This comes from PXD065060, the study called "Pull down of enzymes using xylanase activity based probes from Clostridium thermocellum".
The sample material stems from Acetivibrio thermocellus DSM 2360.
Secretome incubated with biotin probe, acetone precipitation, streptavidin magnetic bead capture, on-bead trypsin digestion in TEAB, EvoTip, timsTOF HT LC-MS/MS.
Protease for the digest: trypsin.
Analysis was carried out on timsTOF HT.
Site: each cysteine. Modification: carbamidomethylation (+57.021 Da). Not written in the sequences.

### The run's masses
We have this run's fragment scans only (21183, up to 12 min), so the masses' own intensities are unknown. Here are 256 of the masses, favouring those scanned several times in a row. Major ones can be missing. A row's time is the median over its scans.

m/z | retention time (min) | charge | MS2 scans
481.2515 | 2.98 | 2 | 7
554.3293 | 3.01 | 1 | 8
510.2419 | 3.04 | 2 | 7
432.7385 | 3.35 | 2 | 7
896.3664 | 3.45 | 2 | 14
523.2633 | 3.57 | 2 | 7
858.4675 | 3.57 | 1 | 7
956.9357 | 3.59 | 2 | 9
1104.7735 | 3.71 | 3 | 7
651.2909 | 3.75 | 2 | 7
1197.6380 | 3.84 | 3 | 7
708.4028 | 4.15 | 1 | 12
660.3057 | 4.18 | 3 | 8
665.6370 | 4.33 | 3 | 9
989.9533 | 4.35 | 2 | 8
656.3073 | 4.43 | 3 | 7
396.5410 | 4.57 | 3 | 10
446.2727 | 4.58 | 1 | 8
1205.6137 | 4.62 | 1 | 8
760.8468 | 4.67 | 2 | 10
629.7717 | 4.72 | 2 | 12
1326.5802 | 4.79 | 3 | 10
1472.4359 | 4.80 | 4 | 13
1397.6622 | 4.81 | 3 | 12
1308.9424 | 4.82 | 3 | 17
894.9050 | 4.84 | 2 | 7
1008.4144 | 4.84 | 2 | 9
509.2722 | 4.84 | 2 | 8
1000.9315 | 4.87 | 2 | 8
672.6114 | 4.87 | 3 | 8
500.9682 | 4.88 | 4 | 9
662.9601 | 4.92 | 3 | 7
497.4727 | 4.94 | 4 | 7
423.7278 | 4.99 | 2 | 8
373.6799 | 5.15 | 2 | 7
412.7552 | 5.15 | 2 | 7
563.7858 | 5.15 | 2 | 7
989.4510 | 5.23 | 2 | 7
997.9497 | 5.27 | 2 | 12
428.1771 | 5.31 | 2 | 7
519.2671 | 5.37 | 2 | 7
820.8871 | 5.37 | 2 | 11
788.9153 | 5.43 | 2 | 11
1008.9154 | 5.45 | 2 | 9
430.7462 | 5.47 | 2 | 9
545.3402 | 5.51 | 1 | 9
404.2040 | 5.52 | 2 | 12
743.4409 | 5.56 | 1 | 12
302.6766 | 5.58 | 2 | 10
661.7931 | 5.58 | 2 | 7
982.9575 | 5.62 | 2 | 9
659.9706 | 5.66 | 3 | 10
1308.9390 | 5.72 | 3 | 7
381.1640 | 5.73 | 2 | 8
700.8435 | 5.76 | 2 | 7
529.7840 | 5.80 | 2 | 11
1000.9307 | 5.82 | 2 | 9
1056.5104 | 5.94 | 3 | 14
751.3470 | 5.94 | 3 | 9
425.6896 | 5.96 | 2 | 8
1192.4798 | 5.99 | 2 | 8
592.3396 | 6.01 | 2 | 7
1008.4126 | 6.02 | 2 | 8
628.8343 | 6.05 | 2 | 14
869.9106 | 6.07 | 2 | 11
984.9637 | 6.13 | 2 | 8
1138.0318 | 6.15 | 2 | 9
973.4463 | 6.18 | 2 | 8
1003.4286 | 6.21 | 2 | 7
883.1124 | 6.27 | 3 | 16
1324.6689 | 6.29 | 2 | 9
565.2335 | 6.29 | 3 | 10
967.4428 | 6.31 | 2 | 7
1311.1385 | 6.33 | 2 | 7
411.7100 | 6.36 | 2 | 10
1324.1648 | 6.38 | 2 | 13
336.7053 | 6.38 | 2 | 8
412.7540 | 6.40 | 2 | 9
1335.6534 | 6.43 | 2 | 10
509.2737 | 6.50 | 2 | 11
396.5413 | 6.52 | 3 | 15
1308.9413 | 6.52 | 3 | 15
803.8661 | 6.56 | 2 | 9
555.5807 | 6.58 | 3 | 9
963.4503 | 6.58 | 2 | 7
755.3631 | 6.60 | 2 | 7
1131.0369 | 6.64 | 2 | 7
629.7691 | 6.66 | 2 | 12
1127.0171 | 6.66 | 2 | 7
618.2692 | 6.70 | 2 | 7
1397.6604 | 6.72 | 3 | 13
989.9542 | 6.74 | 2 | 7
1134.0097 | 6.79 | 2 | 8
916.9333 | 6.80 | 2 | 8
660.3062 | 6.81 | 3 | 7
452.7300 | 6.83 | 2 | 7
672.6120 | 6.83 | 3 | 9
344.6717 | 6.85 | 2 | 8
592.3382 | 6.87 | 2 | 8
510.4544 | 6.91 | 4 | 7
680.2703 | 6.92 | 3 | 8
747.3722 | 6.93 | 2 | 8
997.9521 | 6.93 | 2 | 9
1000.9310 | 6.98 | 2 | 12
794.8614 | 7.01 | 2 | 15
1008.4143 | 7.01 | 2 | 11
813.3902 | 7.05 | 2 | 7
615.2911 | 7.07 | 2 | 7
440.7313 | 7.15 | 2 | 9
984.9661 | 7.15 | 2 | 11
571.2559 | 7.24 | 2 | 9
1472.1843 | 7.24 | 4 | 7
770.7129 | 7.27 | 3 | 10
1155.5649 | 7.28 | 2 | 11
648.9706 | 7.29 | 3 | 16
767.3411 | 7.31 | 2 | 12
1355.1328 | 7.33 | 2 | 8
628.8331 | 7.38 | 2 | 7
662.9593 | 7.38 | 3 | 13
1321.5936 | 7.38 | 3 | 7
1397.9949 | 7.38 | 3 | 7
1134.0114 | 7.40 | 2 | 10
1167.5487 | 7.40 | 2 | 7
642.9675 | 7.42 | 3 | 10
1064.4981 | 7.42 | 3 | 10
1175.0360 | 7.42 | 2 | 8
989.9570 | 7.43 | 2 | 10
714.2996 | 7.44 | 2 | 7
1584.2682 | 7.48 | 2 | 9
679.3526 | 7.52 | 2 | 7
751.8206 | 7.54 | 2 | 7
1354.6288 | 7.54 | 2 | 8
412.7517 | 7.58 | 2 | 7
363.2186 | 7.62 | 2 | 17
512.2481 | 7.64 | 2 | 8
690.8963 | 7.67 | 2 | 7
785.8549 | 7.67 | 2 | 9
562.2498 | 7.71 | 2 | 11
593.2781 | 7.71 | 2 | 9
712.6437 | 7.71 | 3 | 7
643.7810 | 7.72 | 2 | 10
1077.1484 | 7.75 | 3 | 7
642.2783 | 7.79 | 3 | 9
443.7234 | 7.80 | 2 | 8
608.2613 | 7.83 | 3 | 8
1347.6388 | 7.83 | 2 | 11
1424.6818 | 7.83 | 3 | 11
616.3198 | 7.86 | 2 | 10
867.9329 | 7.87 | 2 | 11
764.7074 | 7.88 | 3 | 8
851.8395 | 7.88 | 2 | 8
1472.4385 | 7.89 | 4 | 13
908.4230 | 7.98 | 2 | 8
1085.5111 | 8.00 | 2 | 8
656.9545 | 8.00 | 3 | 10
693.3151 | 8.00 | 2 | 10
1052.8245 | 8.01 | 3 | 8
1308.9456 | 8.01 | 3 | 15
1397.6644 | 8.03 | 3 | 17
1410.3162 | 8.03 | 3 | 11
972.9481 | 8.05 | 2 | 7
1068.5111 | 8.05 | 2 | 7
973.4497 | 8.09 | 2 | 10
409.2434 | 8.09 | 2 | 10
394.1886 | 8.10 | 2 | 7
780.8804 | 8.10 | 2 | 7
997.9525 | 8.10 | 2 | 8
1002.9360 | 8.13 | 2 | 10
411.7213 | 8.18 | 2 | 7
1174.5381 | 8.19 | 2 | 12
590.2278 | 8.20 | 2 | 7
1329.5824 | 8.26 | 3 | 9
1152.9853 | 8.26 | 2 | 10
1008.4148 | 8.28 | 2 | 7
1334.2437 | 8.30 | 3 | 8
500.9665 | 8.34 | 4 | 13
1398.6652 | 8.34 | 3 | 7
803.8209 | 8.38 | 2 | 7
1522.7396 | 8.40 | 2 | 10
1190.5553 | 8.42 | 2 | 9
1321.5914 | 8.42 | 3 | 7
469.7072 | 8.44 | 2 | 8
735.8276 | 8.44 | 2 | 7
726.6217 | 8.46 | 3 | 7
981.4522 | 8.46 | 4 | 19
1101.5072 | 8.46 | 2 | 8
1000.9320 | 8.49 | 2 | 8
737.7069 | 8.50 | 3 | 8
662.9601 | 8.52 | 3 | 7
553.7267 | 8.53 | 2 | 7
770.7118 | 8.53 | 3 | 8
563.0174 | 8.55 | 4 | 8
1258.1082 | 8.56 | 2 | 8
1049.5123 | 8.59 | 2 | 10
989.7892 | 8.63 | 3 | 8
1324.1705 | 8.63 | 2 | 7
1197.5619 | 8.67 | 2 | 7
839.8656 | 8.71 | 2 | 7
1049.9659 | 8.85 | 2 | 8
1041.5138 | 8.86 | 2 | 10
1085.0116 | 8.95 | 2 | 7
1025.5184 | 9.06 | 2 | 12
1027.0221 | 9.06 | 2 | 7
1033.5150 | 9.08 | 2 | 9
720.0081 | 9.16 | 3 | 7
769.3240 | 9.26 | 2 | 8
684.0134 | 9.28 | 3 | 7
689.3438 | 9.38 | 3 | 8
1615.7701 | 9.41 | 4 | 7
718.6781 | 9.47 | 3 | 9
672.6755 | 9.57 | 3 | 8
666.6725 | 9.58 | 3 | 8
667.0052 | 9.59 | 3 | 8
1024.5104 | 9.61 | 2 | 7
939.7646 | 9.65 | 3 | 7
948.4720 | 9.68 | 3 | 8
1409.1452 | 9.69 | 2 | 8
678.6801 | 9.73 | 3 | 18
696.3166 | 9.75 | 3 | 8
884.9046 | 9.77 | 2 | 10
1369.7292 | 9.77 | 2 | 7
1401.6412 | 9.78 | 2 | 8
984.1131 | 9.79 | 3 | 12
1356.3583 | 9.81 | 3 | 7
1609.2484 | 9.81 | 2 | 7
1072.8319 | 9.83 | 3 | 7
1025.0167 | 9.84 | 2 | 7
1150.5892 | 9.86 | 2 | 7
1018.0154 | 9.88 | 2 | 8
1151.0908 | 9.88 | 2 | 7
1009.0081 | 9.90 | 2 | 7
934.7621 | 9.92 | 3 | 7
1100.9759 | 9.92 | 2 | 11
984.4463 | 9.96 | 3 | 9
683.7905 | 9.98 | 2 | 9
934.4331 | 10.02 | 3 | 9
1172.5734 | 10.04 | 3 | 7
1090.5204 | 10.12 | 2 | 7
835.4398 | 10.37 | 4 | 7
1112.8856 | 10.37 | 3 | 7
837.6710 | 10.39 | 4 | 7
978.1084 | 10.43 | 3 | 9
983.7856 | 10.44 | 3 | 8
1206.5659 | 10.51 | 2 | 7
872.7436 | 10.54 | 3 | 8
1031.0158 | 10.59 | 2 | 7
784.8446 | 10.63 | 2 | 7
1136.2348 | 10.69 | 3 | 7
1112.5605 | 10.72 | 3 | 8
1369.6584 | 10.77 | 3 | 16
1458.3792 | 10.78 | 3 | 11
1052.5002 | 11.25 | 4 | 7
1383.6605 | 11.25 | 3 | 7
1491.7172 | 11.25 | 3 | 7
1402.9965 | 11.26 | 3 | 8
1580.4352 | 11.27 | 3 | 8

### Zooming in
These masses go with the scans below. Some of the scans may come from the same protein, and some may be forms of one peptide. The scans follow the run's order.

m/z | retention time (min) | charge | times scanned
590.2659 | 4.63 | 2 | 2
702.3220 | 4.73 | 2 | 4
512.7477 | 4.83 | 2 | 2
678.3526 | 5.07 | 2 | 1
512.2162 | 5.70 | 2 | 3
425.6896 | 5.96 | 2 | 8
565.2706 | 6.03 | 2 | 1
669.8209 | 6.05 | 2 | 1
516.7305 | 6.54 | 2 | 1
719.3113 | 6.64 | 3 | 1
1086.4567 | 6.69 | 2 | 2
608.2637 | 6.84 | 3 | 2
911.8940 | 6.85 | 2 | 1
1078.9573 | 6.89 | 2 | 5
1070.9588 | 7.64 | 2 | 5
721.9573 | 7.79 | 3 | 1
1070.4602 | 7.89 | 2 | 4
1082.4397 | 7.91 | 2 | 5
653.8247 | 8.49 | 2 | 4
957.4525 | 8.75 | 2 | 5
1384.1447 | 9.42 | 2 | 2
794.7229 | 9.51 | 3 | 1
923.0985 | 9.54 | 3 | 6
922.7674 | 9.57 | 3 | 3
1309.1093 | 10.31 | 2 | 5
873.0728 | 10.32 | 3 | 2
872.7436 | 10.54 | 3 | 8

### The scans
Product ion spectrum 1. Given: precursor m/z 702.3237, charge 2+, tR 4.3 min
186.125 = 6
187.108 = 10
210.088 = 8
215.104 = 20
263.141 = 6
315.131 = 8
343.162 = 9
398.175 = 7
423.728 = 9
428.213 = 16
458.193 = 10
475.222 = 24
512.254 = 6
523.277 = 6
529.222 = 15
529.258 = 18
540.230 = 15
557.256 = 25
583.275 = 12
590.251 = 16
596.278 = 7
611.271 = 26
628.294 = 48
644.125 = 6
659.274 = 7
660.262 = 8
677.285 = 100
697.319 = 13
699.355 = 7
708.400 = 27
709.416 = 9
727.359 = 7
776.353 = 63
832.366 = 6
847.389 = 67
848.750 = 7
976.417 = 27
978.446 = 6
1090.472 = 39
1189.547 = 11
Possible peptides:
  DVVNEAVSDDANR, probability 99%
Ion assignments: 677.285 (y_6) | 847.389 (y_8) | 776.353 (y_7) | 628.294 (b_6) | 1090.472 (y_10) | 611.271 (b_6-NH3) | 557.256 (b_5) | 475.222 (y_4) | 215.104 (b_2) | 529.258 (a_5) | 590.251 (y_5) | 428.213 (b_4) | 540.230 (b_5-NH3) | 1189.547 (y_11) | 187.108 (a_2) | 343.162 (internal-VNE) | 315.131 (internal-NEA) | 660.262 (y_6-NH3) | 727.359 (b_7) | 659.274 (y_6-H2O)

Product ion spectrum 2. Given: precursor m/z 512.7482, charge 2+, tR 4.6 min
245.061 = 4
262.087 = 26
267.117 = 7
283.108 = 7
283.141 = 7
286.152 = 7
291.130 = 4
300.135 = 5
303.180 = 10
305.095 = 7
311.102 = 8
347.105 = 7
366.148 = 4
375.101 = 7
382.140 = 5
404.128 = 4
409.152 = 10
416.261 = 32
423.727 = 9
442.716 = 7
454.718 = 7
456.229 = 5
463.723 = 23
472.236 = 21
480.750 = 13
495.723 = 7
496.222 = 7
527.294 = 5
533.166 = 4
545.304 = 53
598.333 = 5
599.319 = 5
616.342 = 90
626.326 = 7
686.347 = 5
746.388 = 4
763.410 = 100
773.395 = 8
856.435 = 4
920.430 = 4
Possible peptides:
  NM[Oxidation]FAEIQR, probability 99%
Ion assignments: 763.410 (y_6) | 616.342 (y_5) | 545.304 (y_4) | 416.261 (y_3) | 262.087 (b_2) | 480.750 (precursor-CH4SO^2+) | 409.152 (b_3) | 303.180 (y_2) | 286.152 (y_2-NH3) | 599.319 (y_5-NH3) | 527.294 (y_4-H2O) | 598.333 (y_5-H2O) | 746.388 (y_6-NH3) | 245.061 (b_2-NH3) | 366.148 (internal-M[Oxidation]FA)

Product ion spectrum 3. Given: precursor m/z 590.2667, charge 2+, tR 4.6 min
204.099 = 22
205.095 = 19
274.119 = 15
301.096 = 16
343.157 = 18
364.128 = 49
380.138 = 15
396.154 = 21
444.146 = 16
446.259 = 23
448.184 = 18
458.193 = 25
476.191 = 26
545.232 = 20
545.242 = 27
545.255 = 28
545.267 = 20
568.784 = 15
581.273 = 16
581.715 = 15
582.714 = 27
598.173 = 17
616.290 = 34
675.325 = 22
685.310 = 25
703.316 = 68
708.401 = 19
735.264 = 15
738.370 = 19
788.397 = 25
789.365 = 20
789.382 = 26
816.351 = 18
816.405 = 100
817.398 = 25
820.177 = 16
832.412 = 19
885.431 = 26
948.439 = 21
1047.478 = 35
Possible peptides:
  RDCIASICAN, probability 99%
Ion assignments: 816.405 (b_7) | 703.316 (b_6) | 364.128 (y_3) | 1047.478 (b_9) | 616.290 (b_5) | 545.255 (b_4) | 685.310 (b_6-H2O) | 675.325 (a_6) | 204.099 (y_2) | 343.157 (b_6-H2O^2+)

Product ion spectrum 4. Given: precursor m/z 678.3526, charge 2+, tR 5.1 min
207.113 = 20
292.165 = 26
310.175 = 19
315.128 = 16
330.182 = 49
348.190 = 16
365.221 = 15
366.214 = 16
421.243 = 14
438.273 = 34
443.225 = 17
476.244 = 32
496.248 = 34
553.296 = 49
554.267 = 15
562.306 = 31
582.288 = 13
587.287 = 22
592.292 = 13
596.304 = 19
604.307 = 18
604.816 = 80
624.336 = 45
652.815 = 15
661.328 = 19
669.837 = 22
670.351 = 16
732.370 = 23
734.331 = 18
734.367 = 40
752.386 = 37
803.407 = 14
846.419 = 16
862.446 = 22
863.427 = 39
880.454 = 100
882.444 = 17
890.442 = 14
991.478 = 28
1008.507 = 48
Possible peptides:
  FSLQQQADKYK, probability 99%
Ion assignments: 880.454 (y_7) | 604.816 (y_10^2+) | 330.182 (b_3-H2O) | 553.296 (y_4) | 1008.507 (y_8) | 624.336 (y_5) | 863.427 (y_7-NH3) | 752.386 (y_6) | 496.248 (y_8-NH3^2+) | 438.273 (y_3) | 476.244 (b_4) | 991.478 (y_8-NH3) | 292.165 (y_2-H2O) | 732.370 (b_6) | 862.446 (y_7-H2O) | 669.837 (precursor-NH3^2+) | 587.287 (b_5-NH3) | 207.113 (a_2) | 310.175 (y_2) | 596.304 (b_10-H2O^2+) | 604.307 (b_5) | 443.225 (internal-QADK) | 315.128 (internal-QAD) | 348.190 (b_3) | 803.407 (b_7) | 421.243 (y_3-NH3)

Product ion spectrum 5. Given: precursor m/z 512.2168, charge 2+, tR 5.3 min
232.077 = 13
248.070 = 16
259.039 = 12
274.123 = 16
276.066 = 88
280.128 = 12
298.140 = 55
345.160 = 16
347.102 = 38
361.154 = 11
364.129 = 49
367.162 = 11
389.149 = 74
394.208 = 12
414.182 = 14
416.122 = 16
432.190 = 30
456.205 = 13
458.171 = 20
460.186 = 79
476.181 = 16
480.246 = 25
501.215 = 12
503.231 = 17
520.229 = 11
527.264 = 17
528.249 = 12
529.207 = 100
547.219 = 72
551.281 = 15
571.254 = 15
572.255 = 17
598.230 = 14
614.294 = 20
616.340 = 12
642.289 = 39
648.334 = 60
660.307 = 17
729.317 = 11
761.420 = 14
Against scan 3, the neutral mass is about 156.10 Da lighter. The peaks in common include scan 3's y_3. Shifted by that mass: scan 3's b_4 to 389.149 (b_3 here), b_5 to 460.186 (b_4 here), b_6 to 547.219 (b_5 here), b_7 to 660.307 (b_6 here).
Possible peptides:
  DCIASICAN, probability 98%
Ion assignments: 529.207 (b_5-H2O) | 276.066 (b_2) | 460.186 (b_4) | 389.149 (b_3) | 547.219 (b_5) | 364.129 (y_3) | 642.289 (b_6-H2O) | 347.102 (y_3-NH3) | 432.190 (a_4) | 660.307 (b_6) | 345.160 (internal-CIA) | 248.070 (a_2) | 274.123 (internal-CI) | 232.077 (internal-CA) | 361.154 (a_3)

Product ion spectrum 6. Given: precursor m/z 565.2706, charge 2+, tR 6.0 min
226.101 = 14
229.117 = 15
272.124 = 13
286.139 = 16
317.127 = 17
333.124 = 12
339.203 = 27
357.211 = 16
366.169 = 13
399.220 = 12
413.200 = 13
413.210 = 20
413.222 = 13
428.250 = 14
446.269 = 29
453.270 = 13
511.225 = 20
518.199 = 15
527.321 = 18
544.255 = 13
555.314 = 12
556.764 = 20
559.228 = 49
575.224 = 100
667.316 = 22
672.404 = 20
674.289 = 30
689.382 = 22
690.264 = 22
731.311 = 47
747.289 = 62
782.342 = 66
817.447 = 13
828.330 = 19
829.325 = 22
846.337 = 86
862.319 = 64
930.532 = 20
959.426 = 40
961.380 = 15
Possible peptides:
  GLLDGVGM[Oxidation]QSH, probability 90%
  GLLDGVGMQSH[Oxidation], probability 5%
Ion assignments (best match): 575.224 (y_5) | 846.337 (y_8) | 782.342 (y_8-CH4SO) | 731.311 (y_7) | 959.426 (y_9) | 674.289 (y_6) | 829.325 (y_8-NH3) | 667.316 (y_7-CH4SO) | 556.764 (precursor-NH3^2+) | 511.225 (y_5-CH4SO) | 828.330 (y_8-H2O) | 286.139 (internal-LDG) | 518.199 (y_4) | 272.124 (internal-DGV) | 333.124 (internal-GM[Oxidation]Q) | 399.220 (b_4) | 555.314 (b_6)

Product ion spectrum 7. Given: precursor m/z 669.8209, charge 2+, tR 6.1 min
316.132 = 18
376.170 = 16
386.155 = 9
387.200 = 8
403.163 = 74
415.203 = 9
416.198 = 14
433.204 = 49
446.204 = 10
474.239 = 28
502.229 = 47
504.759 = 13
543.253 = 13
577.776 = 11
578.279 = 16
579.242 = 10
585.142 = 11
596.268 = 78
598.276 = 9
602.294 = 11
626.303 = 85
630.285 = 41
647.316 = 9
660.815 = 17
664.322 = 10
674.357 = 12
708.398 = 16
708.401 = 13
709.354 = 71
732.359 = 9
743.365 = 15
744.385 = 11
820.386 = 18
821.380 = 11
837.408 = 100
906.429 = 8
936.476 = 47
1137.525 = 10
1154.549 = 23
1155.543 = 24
Possible peptides:
  SPW[Dioxidation]VQIYGDNK, probability 90%
Ion assignments: 837.408 (y_7) | 626.303 (y_10^2+) | 596.268 (y_5) | 403.163 (b_3) | 709.354 (y_6) | 433.204 (y_4) | 502.229 (b_4) | 936.476 (y_8) | 630.285 (b_5) | 1155.543 (y_9 M+1) | 1154.549 (y_9) | 820.386 (y_7-NH3) | 660.815 (precursor-H2O^2+) | 743.365 (b_6) | 543.253 (internal-PW[Dioxidation]VQ) | 602.294 (a_5) | 577.776 (y_9^2+) | 579.242 (y_5-NH3) | 1137.525 (y_9-NH3) | 446.204 (internal-W[Dioxidation]VQ) | 906.429 (b_7)

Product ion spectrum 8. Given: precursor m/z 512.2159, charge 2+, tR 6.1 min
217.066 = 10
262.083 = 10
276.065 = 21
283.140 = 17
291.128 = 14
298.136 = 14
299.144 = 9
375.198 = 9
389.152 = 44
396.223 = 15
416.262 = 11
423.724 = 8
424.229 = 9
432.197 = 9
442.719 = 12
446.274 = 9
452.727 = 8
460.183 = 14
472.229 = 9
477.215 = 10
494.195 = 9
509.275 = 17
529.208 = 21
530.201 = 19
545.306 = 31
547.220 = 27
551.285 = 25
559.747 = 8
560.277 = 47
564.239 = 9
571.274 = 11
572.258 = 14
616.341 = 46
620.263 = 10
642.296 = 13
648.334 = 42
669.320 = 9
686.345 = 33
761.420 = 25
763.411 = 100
The same precursor as scan 5. Shared peaks include scan 5's b_2, b_3, b_4 and b_5.
Possible peptides:
  DCIASICAN, probability 98%
Ion assignments: 389.152 (b_3) | 547.220 (b_5) | 276.065 (b_2) | 529.208 (b_5-H2O) | 460.183 (b_4) | 642.296 (b_6-H2O) | 477.215 (y_4) | 564.239 (y_5)

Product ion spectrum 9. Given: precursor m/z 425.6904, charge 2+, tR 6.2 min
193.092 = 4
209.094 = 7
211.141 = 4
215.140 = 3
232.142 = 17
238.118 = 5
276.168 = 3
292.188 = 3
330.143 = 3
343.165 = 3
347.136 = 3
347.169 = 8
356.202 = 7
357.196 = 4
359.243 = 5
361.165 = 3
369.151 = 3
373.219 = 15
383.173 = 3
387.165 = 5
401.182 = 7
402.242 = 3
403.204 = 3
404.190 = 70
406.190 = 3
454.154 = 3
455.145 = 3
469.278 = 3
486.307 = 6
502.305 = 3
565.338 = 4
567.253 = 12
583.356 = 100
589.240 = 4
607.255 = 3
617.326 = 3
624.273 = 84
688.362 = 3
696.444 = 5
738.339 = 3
Possible peptides:
  EPGYGN[Deamidated]GR, probability 99%
Ion assignments: 624.273 (y_6) | 404.190 (y_4) | 232.142 (y_2) | 567.253 (y_5) | 347.169 (y_3) | 209.094 (b_2-H2O) | 387.165 (y_4-NH3) | 361.165 (y_7^2+) | 330.143 (y_3-NH3) | 607.255 (y_6-NH3)

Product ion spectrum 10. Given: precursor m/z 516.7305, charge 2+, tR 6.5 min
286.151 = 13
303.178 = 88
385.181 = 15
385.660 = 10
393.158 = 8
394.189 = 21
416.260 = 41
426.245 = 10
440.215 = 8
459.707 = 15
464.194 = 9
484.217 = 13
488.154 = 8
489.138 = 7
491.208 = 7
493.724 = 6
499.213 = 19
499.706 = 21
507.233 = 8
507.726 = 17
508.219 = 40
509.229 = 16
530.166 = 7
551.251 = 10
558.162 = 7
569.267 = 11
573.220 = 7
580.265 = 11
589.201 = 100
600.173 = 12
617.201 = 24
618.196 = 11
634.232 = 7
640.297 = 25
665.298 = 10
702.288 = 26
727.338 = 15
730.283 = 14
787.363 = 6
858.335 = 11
Possible peptides:
  NMFAEIQR, carrying an aluminium ion in place of three protons (+23.958 Da) at an undetermined site, probability 90%
Ion assignments: 589.201 (a_5) | 303.178 (y_2) | 416.260 (y_3) | 508.219 (precursor-NH3^2+) | 702.288 (a_6) | 640.297 (y_5) | 617.201 (b_5) | 394.189 (y_6^2+) | 507.726 (precursor-H2O^2+) | 459.707 (y_7^2+) | 385.181 (y_6-H2O^2+) | 730.283 (b_6) | 286.151 (y_2-NH3) | 600.173 (b_5-NH3) | 569.267 (y_4) | 858.335 (b_7) | 551.251 (y_4-H2O) | 464.194 (b_4) | 393.158 (b_3) | 787.363 (y_6)

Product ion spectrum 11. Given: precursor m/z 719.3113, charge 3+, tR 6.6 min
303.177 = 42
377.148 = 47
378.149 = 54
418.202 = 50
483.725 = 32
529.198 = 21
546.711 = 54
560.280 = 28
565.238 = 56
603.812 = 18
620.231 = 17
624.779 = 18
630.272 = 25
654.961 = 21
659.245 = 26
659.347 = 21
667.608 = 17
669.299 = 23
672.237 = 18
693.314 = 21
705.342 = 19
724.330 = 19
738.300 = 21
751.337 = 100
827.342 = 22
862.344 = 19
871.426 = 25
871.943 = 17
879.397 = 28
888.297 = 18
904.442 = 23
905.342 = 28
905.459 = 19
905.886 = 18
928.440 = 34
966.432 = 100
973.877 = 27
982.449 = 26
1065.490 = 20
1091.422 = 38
Possible peptides:
  DNFQDNGNWVSQSVM[Oxidation]DQR, probability 99%
Ion assignments: 751.337 (y_6) | 966.432 (y_8) | 565.238 (y_4) | 418.202 (y_3) | 377.148 (b_3) | 303.177 (y_2) | 1091.422 (b_9) | 483.725 (y_8^2+) | 879.397 (y_7) | 905.342 (b_8) | 1065.490 (y_9) | 888.297 (b_8-NH3) | 620.231 (b_5)

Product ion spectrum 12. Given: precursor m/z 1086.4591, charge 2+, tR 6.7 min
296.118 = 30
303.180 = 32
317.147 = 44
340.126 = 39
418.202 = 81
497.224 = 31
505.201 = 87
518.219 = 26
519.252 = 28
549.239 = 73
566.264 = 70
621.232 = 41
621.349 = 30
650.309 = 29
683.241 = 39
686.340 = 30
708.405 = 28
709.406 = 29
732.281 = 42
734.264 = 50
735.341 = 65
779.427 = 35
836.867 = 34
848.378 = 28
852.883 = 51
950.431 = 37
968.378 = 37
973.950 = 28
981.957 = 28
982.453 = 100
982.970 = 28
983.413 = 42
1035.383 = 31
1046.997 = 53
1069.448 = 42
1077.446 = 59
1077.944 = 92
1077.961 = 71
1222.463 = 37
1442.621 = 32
Possible peptides:
  DNFQDNGNW[Dioxidation]VSQSVMDQR, probability 35%
  none of these, probability 65%
Ion assignments: 1077.944 (precursor-NH3^2+) | 505.201 (b_4) | 418.202 (y_3) | 549.239 (y_4) | 735.341 (y_6) | 1077.446 (precursor-H2O^2+) | 734.264 (b_6) | 950.431 (y_8) | 1222.463 (b_10) | 303.180 (y_2)

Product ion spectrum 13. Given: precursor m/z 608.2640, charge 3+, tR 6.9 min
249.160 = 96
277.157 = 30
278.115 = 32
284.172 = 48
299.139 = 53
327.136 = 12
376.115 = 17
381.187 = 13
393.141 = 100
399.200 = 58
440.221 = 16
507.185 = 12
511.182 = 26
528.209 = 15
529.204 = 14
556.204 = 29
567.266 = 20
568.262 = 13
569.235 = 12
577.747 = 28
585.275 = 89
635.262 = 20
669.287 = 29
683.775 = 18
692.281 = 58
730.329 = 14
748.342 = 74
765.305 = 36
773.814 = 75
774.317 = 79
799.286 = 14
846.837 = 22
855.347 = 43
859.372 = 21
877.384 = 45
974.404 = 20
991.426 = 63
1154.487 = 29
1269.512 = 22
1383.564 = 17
Possible peptides:
  LYYNDYNEYWDHK, probability 99%
Ion assignments: 393.141 (internal-YND) | 249.160 (a_2) | 585.275 (y_4) | 774.317 (y_11^2+ M+1) | 773.814 (y_11^2+) | 748.342 (y_5) | 991.426 (y_7) | 399.200 (y_3) | 692.281 (y_10^2+) | 299.139 (internal-YY-CO) | 284.172 (y_2) | 877.384 (y_6) | 855.347 (y_12^2+) | 765.305 (y_11-NH3^2+) | 278.115 (internal-YN) | 277.157 (b_2) | 669.287 (b_5) | 556.204 (internal-YYND) | 1154.487 (y_8) | 577.747 (y_8^2+) | 1269.512 (y_9) | 846.837 (y_12-NH3^2+) | 859.372 (y_6-H2O) | 635.262 (y_9^2+) | 567.266 (y_4-H2O) | 974.404 (y_7-NH3) | 683.775 (y_10-NH3^2+) | 1383.564 (y_10) | 440.221 (b_3) | 730.329 (y_5-H2O) | 381.187 (y_3-H2O) | 569.235 (y_8-NH3^2+) | 507.185 (internal-NDYN) | 327.136 (internal-YY)

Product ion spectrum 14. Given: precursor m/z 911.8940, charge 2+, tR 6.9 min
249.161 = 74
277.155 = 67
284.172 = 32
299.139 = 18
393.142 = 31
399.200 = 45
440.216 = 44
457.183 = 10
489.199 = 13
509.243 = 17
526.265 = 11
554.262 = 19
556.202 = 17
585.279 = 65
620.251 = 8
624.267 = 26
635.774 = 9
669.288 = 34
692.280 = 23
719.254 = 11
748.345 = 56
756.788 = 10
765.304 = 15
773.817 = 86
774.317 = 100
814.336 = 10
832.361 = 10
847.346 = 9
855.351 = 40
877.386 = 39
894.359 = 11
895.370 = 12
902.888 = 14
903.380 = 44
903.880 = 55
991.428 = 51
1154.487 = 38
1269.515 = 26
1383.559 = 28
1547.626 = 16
Same neutral mass as scan 13, at another charge and at about the same time. Recurring here: that scan's y_6, y_7, y_8, y_9, y_10, y_10^2+, y_11^2+ and y_12^2+.
Possible peptides:
  LYYNDYNEYWDHK, probability 99%
Ion assignments: 774.317 (y_11^2+ M+1) | 773.817 (y_11^2+) | 249.161 (a_2) | 277.155 (b_2) | 585.279 (y_4) | 748.345 (y_5) | 903.880 (precursor-NH3^2+ M+1) | 991.428 (y_7) | 399.200 (y_3) | 440.216 (b_3) | 903.380 (precursor-NH3^2+) | 855.351 (y_12^2+) | 877.386 (y_6) | 1154.487 (y_8) | 669.288 (b_5) | 284.172 (y_2) | 393.142 (internal-YND) | 1383.559 (y_10) | 1269.515 (y_9) | 692.280 (y_10^2+) | 554.262 (b_4) | 556.202 (internal-YYND) | 765.304 (y_11-NH3^2+) | 902.888 (precursor-H2O^2+) | 526.265 (a_4) | 832.361 (b_6) | 814.336 (b_6-H2O)

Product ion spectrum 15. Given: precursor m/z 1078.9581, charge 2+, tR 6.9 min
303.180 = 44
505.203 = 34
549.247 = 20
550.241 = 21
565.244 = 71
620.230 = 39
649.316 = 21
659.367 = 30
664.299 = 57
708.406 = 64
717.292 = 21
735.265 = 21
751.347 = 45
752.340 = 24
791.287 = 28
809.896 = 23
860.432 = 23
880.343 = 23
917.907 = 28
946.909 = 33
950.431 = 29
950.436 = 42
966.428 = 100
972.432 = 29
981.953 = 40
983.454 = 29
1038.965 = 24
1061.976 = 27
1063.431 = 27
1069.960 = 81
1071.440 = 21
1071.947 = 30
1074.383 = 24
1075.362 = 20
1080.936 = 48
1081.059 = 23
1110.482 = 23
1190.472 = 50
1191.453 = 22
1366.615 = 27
Possible peptides:
  DNFQDNGN[Deamidated]WVSQSVM[Oxidation]DQR, probability 30%
  DNFQDNGNWVSQSVM[Oxidation]DQR selected as M+1, probability 25%
  DNFQDN[Deamidated]GNWVSQSVM[Oxidation]DQR, probability 20%
  none of these, probability 25%
Ion assignments (best match): 966.428 (y_8) | 1069.960 (precursor-H2O^2+) | 565.244 (y_4) | 664.299 (y_5) | 751.347 (y_6) | 303.180 (y_2) | 620.230 (b_5) | 505.203 (b_4) | 791.287 (b_7) | 1366.615 (y_11) | 1074.383 (b_9-H2O) | 1191.453 (b_10) | 1075.362 (b_9-NH3)

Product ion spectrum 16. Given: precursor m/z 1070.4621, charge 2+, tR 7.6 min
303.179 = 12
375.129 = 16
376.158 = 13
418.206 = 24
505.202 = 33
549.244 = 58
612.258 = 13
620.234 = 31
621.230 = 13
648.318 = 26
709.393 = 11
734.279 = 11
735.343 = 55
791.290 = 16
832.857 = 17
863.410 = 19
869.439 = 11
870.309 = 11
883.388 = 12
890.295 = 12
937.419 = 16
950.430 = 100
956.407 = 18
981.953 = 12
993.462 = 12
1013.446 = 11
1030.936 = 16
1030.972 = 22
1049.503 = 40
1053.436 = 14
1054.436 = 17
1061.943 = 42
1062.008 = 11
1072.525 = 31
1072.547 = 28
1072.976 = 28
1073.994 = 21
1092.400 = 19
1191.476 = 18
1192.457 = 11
Relative to scan 11, the neutral mass is about 16.00 Da lighter. Shared peaks include that scan's b_5, y_2 and y_3. Moved by the same mass: that scan's y_4 to 549.244, y_6 to 735.343, y_7 to 863.410, y_8 to 950.430, y_9 to 1049.503.
Possible peptides:
  DNFQDNGNWVSQSVMDQR, probability 99%
Ion assignments: 950.430 (y_8) | 549.244 (y_4) | 735.343 (y_6) | 1061.943 (precursor-NH3^2+) | 1049.503 (y_9) | 505.202 (b_4) | 620.234 (b_5) | 648.318 (y_5) | 418.206 (y_3) | 863.410 (y_7) | 791.290 (b_7) | 303.179 (y_2) | 734.279 (b_6)

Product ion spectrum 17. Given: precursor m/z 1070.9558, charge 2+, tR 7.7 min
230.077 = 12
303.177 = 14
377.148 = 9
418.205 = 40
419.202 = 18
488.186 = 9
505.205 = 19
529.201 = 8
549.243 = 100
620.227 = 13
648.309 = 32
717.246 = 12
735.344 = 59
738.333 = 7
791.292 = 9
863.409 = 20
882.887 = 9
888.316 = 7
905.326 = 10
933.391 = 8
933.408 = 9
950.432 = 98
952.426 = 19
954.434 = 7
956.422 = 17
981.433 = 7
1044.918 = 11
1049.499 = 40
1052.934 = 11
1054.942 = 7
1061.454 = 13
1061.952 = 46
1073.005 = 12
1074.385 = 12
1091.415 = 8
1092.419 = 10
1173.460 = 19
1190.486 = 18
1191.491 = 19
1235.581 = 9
Possible peptides:
  DNFQDNGNWVSQSVMDQR selected as M+1, probability 60%
  DNFQDN[Deamidated]GNWVSQSVMDQR, probability 20%
  DNFQDNGN[Deamidated]WVSQSVMDQR, probability 10%
Ion assignments (best match): 549.243 (y_4) | 950.432 (y_8) | 735.344 (y_6) | 1061.952 (precursor-NH3^2+) | 1049.499 (y_9) | 418.205 (y_3) | 648.309 (y_5) | 863.409 (y_7) | 505.205 (b_4) | 1173.460 (b_10-NH3) | 1191.491 (b_10 M+1) | 1190.486 (b_10) | 303.177 (y_2) | 1061.454 (precursor-H2O^2+) | 620.227 (b_5) | 1074.385 (b_9-NH3) | 717.246 (b_6-NH3) | 230.077 (b_2) | 905.326 (b_8) | 1092.419 (b_9 M+1) | 377.148 (b_3) | 933.408 (y_8-NH3) | 1235.581 (y_10) | 791.292 (b_7) | 1091.415 (b_9) | 888.316 (b_8-NH3)

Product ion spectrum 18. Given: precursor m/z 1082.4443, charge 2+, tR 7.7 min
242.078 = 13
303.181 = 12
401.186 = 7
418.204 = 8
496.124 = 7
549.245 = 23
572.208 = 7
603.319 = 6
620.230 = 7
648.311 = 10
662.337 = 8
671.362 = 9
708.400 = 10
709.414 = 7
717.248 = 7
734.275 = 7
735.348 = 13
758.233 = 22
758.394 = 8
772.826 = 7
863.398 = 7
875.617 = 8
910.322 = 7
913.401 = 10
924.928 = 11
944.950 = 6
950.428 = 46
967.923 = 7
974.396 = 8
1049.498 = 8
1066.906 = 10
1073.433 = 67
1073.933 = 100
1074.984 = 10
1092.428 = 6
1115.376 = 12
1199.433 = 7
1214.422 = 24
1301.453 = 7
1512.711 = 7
Possible peptides: unknown

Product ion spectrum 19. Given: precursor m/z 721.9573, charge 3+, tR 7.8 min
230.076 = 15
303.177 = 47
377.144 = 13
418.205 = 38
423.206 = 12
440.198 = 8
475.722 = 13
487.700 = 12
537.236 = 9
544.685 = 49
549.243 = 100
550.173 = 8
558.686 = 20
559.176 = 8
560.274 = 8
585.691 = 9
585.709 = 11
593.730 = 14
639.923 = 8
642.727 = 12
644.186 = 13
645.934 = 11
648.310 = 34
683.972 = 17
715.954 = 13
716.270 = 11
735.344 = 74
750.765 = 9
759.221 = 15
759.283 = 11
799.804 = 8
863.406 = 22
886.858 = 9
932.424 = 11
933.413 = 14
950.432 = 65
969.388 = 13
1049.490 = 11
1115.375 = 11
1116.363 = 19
Relative to scan 16, the neutral mass is about 23.94 Da heavier. Shared peaks include that scan's y_2, y_3, y_4, y_5, y_6, y_7, y_8 and y_9. Shifted by that mass: that scan's b_5 to 644.186.
Possible peptides:
  DNFQDNGNWVSQSVMDQR + an aluminium ion in place of three protons (+23.958 Da) (site open), probability 90%
Ion assignments: 549.243 (y_4) | 735.344 (y_6) | 950.432 (y_8) | 303.177 (y_2) | 418.205 (y_3) | 648.310 (y_5) | 863.406 (y_7) | 230.076 (b_2) | 933.413 (y_8-NH3) | 644.186 (b_5) | 715.954 (precursor-H2O^3+) | 475.722 (y_8^2+) | 377.144 (b_3) | 1049.490 (y_9) | 932.424 (y_8-H2O) | 1115.375 (b_9)

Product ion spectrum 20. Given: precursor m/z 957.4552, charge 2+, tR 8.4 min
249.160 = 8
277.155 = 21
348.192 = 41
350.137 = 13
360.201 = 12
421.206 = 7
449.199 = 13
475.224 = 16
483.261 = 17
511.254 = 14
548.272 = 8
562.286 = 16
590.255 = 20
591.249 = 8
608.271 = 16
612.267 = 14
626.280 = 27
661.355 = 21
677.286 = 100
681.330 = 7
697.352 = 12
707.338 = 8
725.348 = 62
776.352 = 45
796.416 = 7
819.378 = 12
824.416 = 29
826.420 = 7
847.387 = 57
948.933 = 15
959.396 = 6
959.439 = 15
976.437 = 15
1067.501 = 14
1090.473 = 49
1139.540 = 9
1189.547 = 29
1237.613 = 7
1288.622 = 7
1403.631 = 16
Compared with scan 1, the neutral mass is about 510.26 Da heavier. Recurring here: that scan's y_4, y_5, y_6, y_7, y_8, y_10 and y_11. Shifted by that mass: that scan's b_5 to 1067.501 (b_9 here), b_7 to 1237.613 (b_11 here).
Possible peptides:
  LYAYDVVNEAVSDDANR, probability 99%
Ion assignments: 677.286 (y_6) | 725.348 (b_6) | 847.387 (y_8) | 1090.473 (y_10) | 776.352 (y_7) | 348.192 (b_3) | 1189.547 (y_11) | 824.416 (b_7) | 626.280 (b_5) | 277.155 (b_2) | 590.255 (y_5) | 483.261 (a_4) | 475.224 (y_4) | 1403.631 (y_13) | 608.271 (b_5-H2O) | 976.437 (y_9) | 948.933 (precursor-NH3^2+) | 1067.501 (b_9) | 511.254 (b_4) | 449.199 (internal-AYDV) | 350.137 (internal-AYD) | 697.352 (a_6) | 819.378 (y_15^2+) | 360.201 (y_3) | 249.160 (a_2) | 707.338 (b_6-H2O) | 1288.622 (y_12) | 1237.613 (b_11) | 959.396 (y_9-NH3)

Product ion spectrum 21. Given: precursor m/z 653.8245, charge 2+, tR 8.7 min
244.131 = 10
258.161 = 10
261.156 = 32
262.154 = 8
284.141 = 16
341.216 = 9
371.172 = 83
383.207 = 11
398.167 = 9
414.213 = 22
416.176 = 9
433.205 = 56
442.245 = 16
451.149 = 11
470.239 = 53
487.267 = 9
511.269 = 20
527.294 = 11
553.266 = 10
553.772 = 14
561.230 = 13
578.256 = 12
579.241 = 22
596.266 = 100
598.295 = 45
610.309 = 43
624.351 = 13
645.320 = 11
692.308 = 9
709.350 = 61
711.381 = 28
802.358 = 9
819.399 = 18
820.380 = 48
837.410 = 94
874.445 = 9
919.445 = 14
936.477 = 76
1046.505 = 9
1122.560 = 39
Compared with scan 7, the neutral mass is about 31.99 Da lighter. The peaks in common include scan 7's y_4, y_5, y_6, y_7 and y_8. Moved by the same mass: that scan's b_3 to 371.172, b_4 to 470.239, b_5 to 598.295, b_6 to 711.381, b_7 to 874.445.
Possible peptides:
  SPWVQIYGDNK, probability 99%
Ion assignments: 596.266 (y_5) | 837.410 (y_7) | 371.172 (b_3) | 936.477 (y_8) | 709.350 (y_6) | 433.205 (y_4) | 470.239 (b_4) | 820.380 (y_7-NH3) | 598.295 (b_5) | 610.309 (y_10^2+) | 1122.560 (y_9) | 261.156 (y_2) | 711.381 (b_6) | 414.213 (internal-WVQ) | 579.241 (y_5-NH3) | 511.269 (internal-PWVQ) | 819.399 (y_7-H2O) | 442.245 (a_4) | 284.141 (internal-PW) | 919.445 (y_8-NH3) | 624.351 (internal-PWVQI) | 578.256 (y_5-H2O) | 383.207 (internal-PWV) | 527.294 (internal-WVQI) | 553.266 (y_9-NH3^2+) | 244.131 (y_2-NH3) | 416.176 (y_4-NH3) | 874.445 (b_7) | 341.216 (internal-VQI)

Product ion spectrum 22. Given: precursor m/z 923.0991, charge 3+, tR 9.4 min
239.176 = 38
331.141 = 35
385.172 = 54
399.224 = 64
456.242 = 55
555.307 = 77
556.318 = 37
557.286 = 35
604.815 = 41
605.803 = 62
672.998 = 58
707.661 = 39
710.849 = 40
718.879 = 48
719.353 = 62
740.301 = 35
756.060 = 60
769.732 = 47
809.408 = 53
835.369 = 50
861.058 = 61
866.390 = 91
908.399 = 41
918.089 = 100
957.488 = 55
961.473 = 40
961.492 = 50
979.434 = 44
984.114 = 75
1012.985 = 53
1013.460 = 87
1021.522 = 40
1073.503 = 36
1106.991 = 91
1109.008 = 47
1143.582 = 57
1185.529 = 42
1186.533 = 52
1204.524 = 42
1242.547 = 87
Possible peptides:
  GLLDGVGMQSHINADMN[Deamidated]GFSGIQNYK, probability 35%
  GLLDGVGMQSHIN[Deamidated]ADMNGFSGIQNYK, probability 15%
  none of these, probability 50%
Ion assignments (best match): 1106.991 (y_20^2+) | 866.390 (y_24^3+) | 1242.547 (y_23^2+) | 555.307 (b_6) | 399.224 (b_4) | 456.242 (b_5) | 809.408 (y_7) | 604.815 (b_12^2+)

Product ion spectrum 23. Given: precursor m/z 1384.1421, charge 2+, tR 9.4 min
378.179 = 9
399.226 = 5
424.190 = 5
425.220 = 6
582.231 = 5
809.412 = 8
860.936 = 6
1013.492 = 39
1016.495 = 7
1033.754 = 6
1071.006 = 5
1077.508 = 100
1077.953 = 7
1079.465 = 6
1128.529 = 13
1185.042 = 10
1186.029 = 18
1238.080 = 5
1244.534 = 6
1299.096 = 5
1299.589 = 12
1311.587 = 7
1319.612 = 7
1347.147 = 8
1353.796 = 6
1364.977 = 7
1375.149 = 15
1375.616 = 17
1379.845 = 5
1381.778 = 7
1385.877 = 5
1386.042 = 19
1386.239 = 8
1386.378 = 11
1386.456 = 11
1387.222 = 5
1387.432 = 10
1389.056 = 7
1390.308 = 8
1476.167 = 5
Possible peptides:
  GLLDGVGMQSHINADMN[Deamidated]GFSGIQNYK, probability 55%
  none of these, probability 45%
Ion assignments: 1077.508 (b_11-H2O) | 1013.492 (y_9) | 1375.616 (precursor-NH3^2+) | 1375.149 (precursor-H2O^2+) | 1128.529 (y_10) | 1299.589 (y_24^2+ M+1) | 1185.042 (y_22^2+) | 809.412 (y_7) | 1347.147 (y_25-NH3^2+) | 399.226 (b_4) | 1299.096 (y_24^2+)

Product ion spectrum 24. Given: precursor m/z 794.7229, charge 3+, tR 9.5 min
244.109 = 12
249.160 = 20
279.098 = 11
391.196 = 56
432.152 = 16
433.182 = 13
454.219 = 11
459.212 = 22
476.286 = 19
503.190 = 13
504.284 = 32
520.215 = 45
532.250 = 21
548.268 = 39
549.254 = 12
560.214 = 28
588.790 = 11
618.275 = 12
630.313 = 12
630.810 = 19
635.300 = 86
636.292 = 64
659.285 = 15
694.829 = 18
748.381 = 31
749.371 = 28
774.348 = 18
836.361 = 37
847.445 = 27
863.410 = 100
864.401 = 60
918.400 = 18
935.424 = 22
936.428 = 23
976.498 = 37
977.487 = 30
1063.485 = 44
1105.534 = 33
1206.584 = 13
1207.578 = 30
Possible peptides:
  YINIGCDVQITELDISTENGK, probability 99%
Ion assignments: 863.410 (y_8) | 635.300 (y_6) | 391.196 (b_3) | 1063.485 (b_9) | 548.268 (y_5) | 836.361 (b_7) | 976.498 (y_9) | 1105.534 (y_10) | 504.284 (b_4) | 748.381 (y_7) | 936.428 (b_8 M+1) | 935.424 (b_8) | 459.212 (internal-TELD) | 249.160 (a_2) | 476.286 (a_4) | 918.400 (b_8-NH3) | 432.152 (internal-GCDV) | 503.190 (internal-CDVQ) | 1206.584 (y_11) | 618.275 (y_6-NH3)

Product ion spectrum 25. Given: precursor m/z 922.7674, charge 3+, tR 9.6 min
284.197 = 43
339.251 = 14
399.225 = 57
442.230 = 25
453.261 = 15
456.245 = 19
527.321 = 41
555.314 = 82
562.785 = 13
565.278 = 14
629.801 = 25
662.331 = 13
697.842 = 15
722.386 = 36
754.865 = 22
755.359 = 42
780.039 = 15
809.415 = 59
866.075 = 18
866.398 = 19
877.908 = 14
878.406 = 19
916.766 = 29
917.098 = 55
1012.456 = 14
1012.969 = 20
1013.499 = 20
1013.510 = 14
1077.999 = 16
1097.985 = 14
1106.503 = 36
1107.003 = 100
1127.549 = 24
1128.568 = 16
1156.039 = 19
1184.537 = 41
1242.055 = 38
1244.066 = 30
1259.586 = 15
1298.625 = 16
Possible peptides:
  GLLDGVGMQSHINADMNGFSGIQNYK, probability 90%
Ion assignments: 555.314 (b_6) | 809.415 (y_7) | 399.225 (b_4) | 917.098 (precursor-NH3^3+) | 284.197 (b_3) | 1184.537 (y_22^2+) | 527.321 (a_6) | 1242.055 (y_23^2+) | 1106.503 (y_20^2+) | 722.386 (y_6) | 916.766 (precursor-H2O^3+) | 629.801 (y_11^2+) | 1127.549 (y_10) | 754.865 (b_15^2+) | 456.245 (b_5) | 1156.039 (y_21^2+) | 866.075 (y_24^3+) | 1077.999 (y_19^2+) | 1012.456 (y_18^2+) | 1013.510 (y_9) | 1097.985 (y_20-NH3^2+)

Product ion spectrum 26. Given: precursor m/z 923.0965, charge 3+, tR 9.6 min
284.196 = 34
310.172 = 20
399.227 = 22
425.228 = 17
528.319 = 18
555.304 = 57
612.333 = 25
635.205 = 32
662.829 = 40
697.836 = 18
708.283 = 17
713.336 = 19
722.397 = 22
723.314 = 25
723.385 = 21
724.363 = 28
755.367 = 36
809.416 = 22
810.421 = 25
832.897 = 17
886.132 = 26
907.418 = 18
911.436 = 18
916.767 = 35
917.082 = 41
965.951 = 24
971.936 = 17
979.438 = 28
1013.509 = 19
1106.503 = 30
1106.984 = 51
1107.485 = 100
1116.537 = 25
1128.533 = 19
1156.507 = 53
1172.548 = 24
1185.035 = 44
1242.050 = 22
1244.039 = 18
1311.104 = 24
Compared with scan 25, the neutral mass is about 0.99 Da heavier. Shared peaks include scan 25's b_3, b_4, b_6, y_6, y_7 and y_9. Shifted by that mass, divided by the ion's charge: scan 25's y_10 to 1128.533, y_20^2+ to 1106.984, y_21^2+ to 1156.507, y_22^2+ to 1185.035.
Possible peptides:
  GLLDGVGMQSHINADMN[Deamidated]GFSGIQNYK, probability 95%
Ion assignments: 1107.485 (y_20^2+ M+1) | 555.304 (b_6) | 1156.507 (y_21^2+) | 1106.984 (y_20^2+) | 1185.035 (y_22^2+) | 917.082 (precursor-H2O^3+) | 284.196 (b_3) | 723.314 (y_13^2+) | 612.333 (b_7) | 1311.104 (b_25^2+) | 1172.548 (b_23^2+) | 399.227 (b_4) | 722.397 (y_6) | 809.416 (y_7) | 310.172 (y_2) | 1013.509 (y_9) | 1128.533 (y_10)

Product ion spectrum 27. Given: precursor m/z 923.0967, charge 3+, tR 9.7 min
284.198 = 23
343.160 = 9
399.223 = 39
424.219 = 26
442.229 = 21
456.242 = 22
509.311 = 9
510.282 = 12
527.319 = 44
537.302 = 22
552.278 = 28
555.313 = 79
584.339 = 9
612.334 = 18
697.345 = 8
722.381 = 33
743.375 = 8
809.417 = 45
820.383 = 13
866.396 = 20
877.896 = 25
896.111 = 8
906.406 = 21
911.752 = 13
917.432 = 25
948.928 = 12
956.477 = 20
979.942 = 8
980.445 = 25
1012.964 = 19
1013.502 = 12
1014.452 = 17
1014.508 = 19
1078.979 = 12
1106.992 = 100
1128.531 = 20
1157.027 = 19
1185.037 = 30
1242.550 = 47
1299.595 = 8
The same precursor as scan 26 and at about the same time. Recurring here: that scan's b_6, b_7, y_6, y_7, y_9, y_10, y_20^2+ and y_22^2+.
Possible peptides:
  GLLDGVGMQSHINADMN[Deamidated]GFSGIQNYK, probability 99%
Ion assignments: 1106.992 (y_20^2+) | 555.313 (b_6) | 1242.550 (y_23^2+) | 809.417 (y_7) | 527.319 (a_6) | 399.223 (b_4) | 722.381 (y_6) | 1185.037 (y_22^2+) | 552.278 (y_4) | 424.219 (y_3) | 917.432 (precursor-NH3^3+) | 877.896 (b_17^2+) | 284.198 (b_3) | 456.242 (b_5) | 537.302 (b_6-H2O) | 906.406 (b_18^2+) | 956.477 (y_8) | 1128.531 (y_10) | 866.396 (y_24^3+) | 1012.964 (y_18^2+) | 612.334 (b_7) | 1014.452 (b_20-H2O^2+) | 820.383 (b_16^2+) | 1013.502 (y_9) | 948.928 (y_17^2+) | 584.339 (a_7) | 697.345 (b_14^2+) | 979.942 (b_19^2+) | 743.375 (b_8)

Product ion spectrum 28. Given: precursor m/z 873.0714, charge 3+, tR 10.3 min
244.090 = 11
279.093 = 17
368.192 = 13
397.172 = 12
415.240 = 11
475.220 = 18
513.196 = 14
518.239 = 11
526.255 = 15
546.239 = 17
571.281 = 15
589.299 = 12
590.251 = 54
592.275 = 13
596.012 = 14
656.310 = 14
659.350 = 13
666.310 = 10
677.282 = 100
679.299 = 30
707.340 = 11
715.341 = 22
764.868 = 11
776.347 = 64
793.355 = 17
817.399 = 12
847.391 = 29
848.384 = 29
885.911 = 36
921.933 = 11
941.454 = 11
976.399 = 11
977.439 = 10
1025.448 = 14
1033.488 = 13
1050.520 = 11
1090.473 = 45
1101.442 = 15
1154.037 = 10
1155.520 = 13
Against scan 20, this peptide measures about 703.30 Da heavier. Shared peaks include scan 20's y_4, y_5, y_6, y_7, y_8 and y_10.
Possible peptides:
  QYPSLN[Deamidated]LYAYDVVNEAVSDDANR, probability 75%
  none of these, probability 25%
Ion assignments: 677.282 (y_6) | 776.347 (y_7) | 590.251 (y_5) | 1090.473 (y_10) | 847.391 (y_8) | 475.220 (y_4) | 571.281 (b_5-H2O) | 513.196 (internal-YAYD) | 1033.488 (b_9-H2O) | 589.299 (b_5) | 817.399 (b_7) | 244.090 (internal-NE)

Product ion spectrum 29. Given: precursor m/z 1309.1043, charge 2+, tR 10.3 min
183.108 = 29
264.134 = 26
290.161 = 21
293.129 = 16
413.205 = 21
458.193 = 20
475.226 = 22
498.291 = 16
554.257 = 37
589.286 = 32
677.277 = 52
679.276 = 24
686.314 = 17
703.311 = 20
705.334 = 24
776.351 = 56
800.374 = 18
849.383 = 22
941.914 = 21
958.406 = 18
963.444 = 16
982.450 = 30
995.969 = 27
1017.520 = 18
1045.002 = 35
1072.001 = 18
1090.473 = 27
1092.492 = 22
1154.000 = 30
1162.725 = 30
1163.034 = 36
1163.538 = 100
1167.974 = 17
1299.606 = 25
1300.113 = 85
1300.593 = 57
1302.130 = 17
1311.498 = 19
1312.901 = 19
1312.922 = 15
Compared with scan 20, this peptide measures about 703.30 Da heavier. The peaks in common include scan 20's y_4, y_6, y_7 and y_10.
Possible peptides:
  QYPSLN[Deamidated]LYAYDVVNEAVSDDANR, probability 80%
  none of these, probability 20%
Ion assignments: 1163.538 (y_21^2+) | 1300.113 (precursor-H2O^2+) | 1300.593 (precursor-NH3^2+) | 776.351 (y_7) | 677.277 (y_6) | 589.286 (b_5) | 1090.473 (y_10) | 264.134 (a_2) | 475.226 (y_4) | 458.193 (y_4-NH3) | 958.406 (y_9-H2O) | 800.374 (b_7-NH3) | 686.314 (b_6-H2O) | 963.444 (b_8-NH3)

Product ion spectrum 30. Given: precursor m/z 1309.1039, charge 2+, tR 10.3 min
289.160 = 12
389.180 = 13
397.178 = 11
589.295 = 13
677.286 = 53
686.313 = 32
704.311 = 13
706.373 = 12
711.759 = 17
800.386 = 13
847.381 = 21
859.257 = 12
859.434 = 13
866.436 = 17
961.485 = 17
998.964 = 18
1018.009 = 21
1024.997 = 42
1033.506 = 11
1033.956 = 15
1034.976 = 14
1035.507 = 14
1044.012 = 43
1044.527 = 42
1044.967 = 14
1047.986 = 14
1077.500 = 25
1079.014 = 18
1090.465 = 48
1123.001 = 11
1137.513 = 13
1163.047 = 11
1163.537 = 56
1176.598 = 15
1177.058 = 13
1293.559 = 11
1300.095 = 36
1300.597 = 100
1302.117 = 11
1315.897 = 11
Against scan 20, this peptide measures about 703.30 Da heavier. The peaks in common include that scan's y_6, y_8 and y_10.
Possible peptides:
  QYPSLN[Deamidated]LYAYDVVNEAVSDDANR, probability 80%
  none of these, probability 20%
Ion assignments: 1300.597 (precursor-NH3^2+) | 1163.537 (y_21^2+) | 677.286 (y_6) | 1090.465 (y_10) | 1300.095 (precursor-H2O^2+) | 686.313 (b_6-H2O) | 847.381 (y_8) | 800.386 (b_7-NH3) | 389.180 (b_3) | 589.295 (b_5) | 704.311 (b_6) | 289.160 (y_2) | 1033.506 (b_9-H2O)

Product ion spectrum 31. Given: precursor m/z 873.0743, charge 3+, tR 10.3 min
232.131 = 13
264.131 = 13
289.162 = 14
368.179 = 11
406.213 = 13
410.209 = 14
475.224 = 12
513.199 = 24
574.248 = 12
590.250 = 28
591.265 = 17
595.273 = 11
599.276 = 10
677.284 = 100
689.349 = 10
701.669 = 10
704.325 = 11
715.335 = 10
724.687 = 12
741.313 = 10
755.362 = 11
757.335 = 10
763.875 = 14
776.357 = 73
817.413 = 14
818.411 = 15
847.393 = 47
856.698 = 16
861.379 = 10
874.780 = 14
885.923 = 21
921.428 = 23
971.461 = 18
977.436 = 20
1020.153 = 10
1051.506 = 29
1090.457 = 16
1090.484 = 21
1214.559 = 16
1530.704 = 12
Compared with scan 20, this peptide measures about 703.31 Da heavier. Shared peaks include scan 20's y_4, y_5, y_6, y_7, y_8 and y_10. Shifted by that mass: that scan's b_3 to 1051.506 (b_9 here), b_4 to 1214.559 (b_10 here).
Possible peptides:
  QYPSLN[Deamidated]LYAYDVVNEAVSDDANR, probability 50%
  Q[Deamidated]YPSLNLYAYDVVNEAVSDDANR, probability 45%
Ion assignments (best match): 677.284 (y_6) | 776.357 (y_7) | 847.393 (y_8) | 1051.506 (b_9) | 590.250 (y_5) | 513.199 (internal-YAYD) | 1090.484 (y_10) | 1214.559 (b_10) | 818.411 (b_7 M+1) | 817.413 (b_7) | 289.162 (y_2) | 264.131 (a_2) | 475.224 (y_4) | 704.325 (b_6) | 595.273 (y_11^2+) | 689.349 (internal-PSLN[Deamidated]LY)

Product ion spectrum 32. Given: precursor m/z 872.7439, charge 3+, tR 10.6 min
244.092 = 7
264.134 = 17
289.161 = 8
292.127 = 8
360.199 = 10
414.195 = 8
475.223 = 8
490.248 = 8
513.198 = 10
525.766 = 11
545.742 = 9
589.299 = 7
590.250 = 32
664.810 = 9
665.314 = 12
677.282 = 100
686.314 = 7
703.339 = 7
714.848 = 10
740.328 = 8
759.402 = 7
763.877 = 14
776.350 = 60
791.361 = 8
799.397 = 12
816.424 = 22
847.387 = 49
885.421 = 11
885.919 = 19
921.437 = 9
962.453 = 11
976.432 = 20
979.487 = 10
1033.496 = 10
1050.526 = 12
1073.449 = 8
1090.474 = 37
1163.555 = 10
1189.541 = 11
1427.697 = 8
Against scan 20, the neutral mass is about 702.31 Da heavier. Shared peaks include that scan's y_4, y_5, y_6, y_7, y_8, y_9, y_10 and y_11. Shifted by that mass: that scan's b_2 to 979.487 (b_8 here), b_3 to 1050.526 (b_9 here).
Possible peptides:
  QYPSLNLYAYDVVNEAVSDDANR, probability 99%
Ion assignments: 677.282 (y_6) | 776.350 (y_7) | 847.387 (y_8) | 1090.474 (y_10) | 590.250 (y_5) | 816.424 (b_7) | 976.432 (y_9) | 264.134 (a_2) | 1050.526 (b_9) | 799.397 (b_7-NH3) | 1189.541 (y_11) | 962.453 (b_8-NH3) | 1033.496 (b_9-NH3) | 513.198 (internal-YAYD) | 979.487 (b_8) | 360.199 (y_3) | 545.742 (y_10^2+) | 289.161 (y_2) | 292.127 (b_2) | 1427.697 (b_12) | 475.223 (y_4) | 1073.449 (y_10-NH3) | 414.195 (internal-VNEA) | 244.092 (internal-NE) | 703.339 (b_6) | 589.299 (b_5) | 686.314 (b_6-NH3)

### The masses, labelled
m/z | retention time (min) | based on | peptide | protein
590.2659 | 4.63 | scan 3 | RDCIASICAN | Beta-xylanase (A3DDW7)
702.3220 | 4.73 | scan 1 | DVVNEAVSDDANR | Beta-xylanase (A3DDW7)
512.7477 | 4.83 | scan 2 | NM[Oxidation]FAEIQR | Beta-xylanase (A3DDW7)
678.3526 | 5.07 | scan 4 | FSLQQQADKYK | Beta-xylanase (A3DDW7)
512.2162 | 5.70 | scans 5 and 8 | DCIASICAN | Beta-xylanase (A3DDW7)
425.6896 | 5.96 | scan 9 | EPGYGN[Deamidated]GR | Beta-xylanase (A3DDW7)
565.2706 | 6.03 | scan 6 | GLLDGVGM[Oxidation]QSH (site uncertain) | Beta-xylanase (A3DDW7)
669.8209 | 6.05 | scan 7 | SPW[Dioxidation]VQIYGDNK | Beta-xylanase (A3DDW7)
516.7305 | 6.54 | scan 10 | NMFAEIQR and an aluminium ion in place of three protons (+23.958 Da), position not fixed by the fragments | Beta-xylanase (A3DDW7)
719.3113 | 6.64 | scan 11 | DNFQDNGNWVSQSVM[Oxidation]DQR | Beta-xylanase (A3DDW7)
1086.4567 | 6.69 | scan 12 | DNFQDNGNW[Dioxidation]VSQSVMDQR (only a guess) | Beta-xylanase (A3DDW7), if the peptide is right
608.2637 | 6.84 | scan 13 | LYYNDYNEYWDHK | Beta-xylanase (A3DDW7)
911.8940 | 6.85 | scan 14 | LYYNDYNEYWDHK | Beta-xylanase (A3DDW7)
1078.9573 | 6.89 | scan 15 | DNFQDNGN[Deamidated]WVSQSVM[Oxidation]DQR (only a guess) | Beta-xylanase (A3DDW7), if the peptide is right
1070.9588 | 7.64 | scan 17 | DNFQDNGNWVSQSVMDQR selected as M+1 (modification uncertain) | Beta-xylanase (A3DDW7)
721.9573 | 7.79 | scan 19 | DNFQDNGNWVSQSVMDQR and an aluminium ion in place of three protons (+23.958 Da), position not fixed by the fragments | Beta-xylanase (A3DDW7)
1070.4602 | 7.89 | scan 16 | DNFQDNGNWVSQSVMDQR | Beta-xylanase (A3DDW7)
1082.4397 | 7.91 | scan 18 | unknown | -
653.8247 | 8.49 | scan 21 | SPWVQIYGDNK | Beta-xylanase (A3DDW7)
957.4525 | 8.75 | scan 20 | LYAYDVVNEAVSDDANR | Beta-xylanase (A3DDW7)
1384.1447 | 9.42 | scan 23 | GLLDGVGMQSHINADMN[Deamidated]GFSGIQNYK (uncertain) | Beta-xylanase (A3DDW7), if the peptide is right
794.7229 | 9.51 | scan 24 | YINIGCDVQITELDISTENGK | Beta-xylanase (A3DDW7)
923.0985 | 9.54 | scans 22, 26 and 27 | GLLDGVGMQSHINADMN[Deamidated]GFSGIQNYK | Beta-xylanase (A3DDW7)
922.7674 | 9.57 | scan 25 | GLLDGVGMQSHINADMNGFSGIQNYK | Beta-xylanase (A3DDW7)
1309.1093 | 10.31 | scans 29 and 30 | QYPSLN[Deamidated]LYAYDVVNEAVSDDANR (uncertain) | Beta-xylanase (A3DDW7), if the peptide is right
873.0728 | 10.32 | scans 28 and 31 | QYPSLN[Deamidated]LYAYDVVNEAVSDDANR (uncertain) | Beta-xylanase (A3DDW7), if the peptide is right
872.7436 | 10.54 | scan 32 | QYPSLNLYAYDVVNEAVSDDANR | Beta-xylanase (A3DDW7)

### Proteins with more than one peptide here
- Scans 1, 2, 3, 4, 5, 6, 7, 8, 9, 10, 11, 13, 14, 16, 17, 19, 20, 21, 24, 25, 26, 27, 31 and 32: 14 peptides of Beta-xylanase (Cthe_0912, A3DDW7). These scans cover residues 291-308, 315-345, 354-372, 391-413, 418-443 and 449-480 of its 1077 residues. Scans 12, 15, 22, 23, 28, 29 and 30 may belong here too.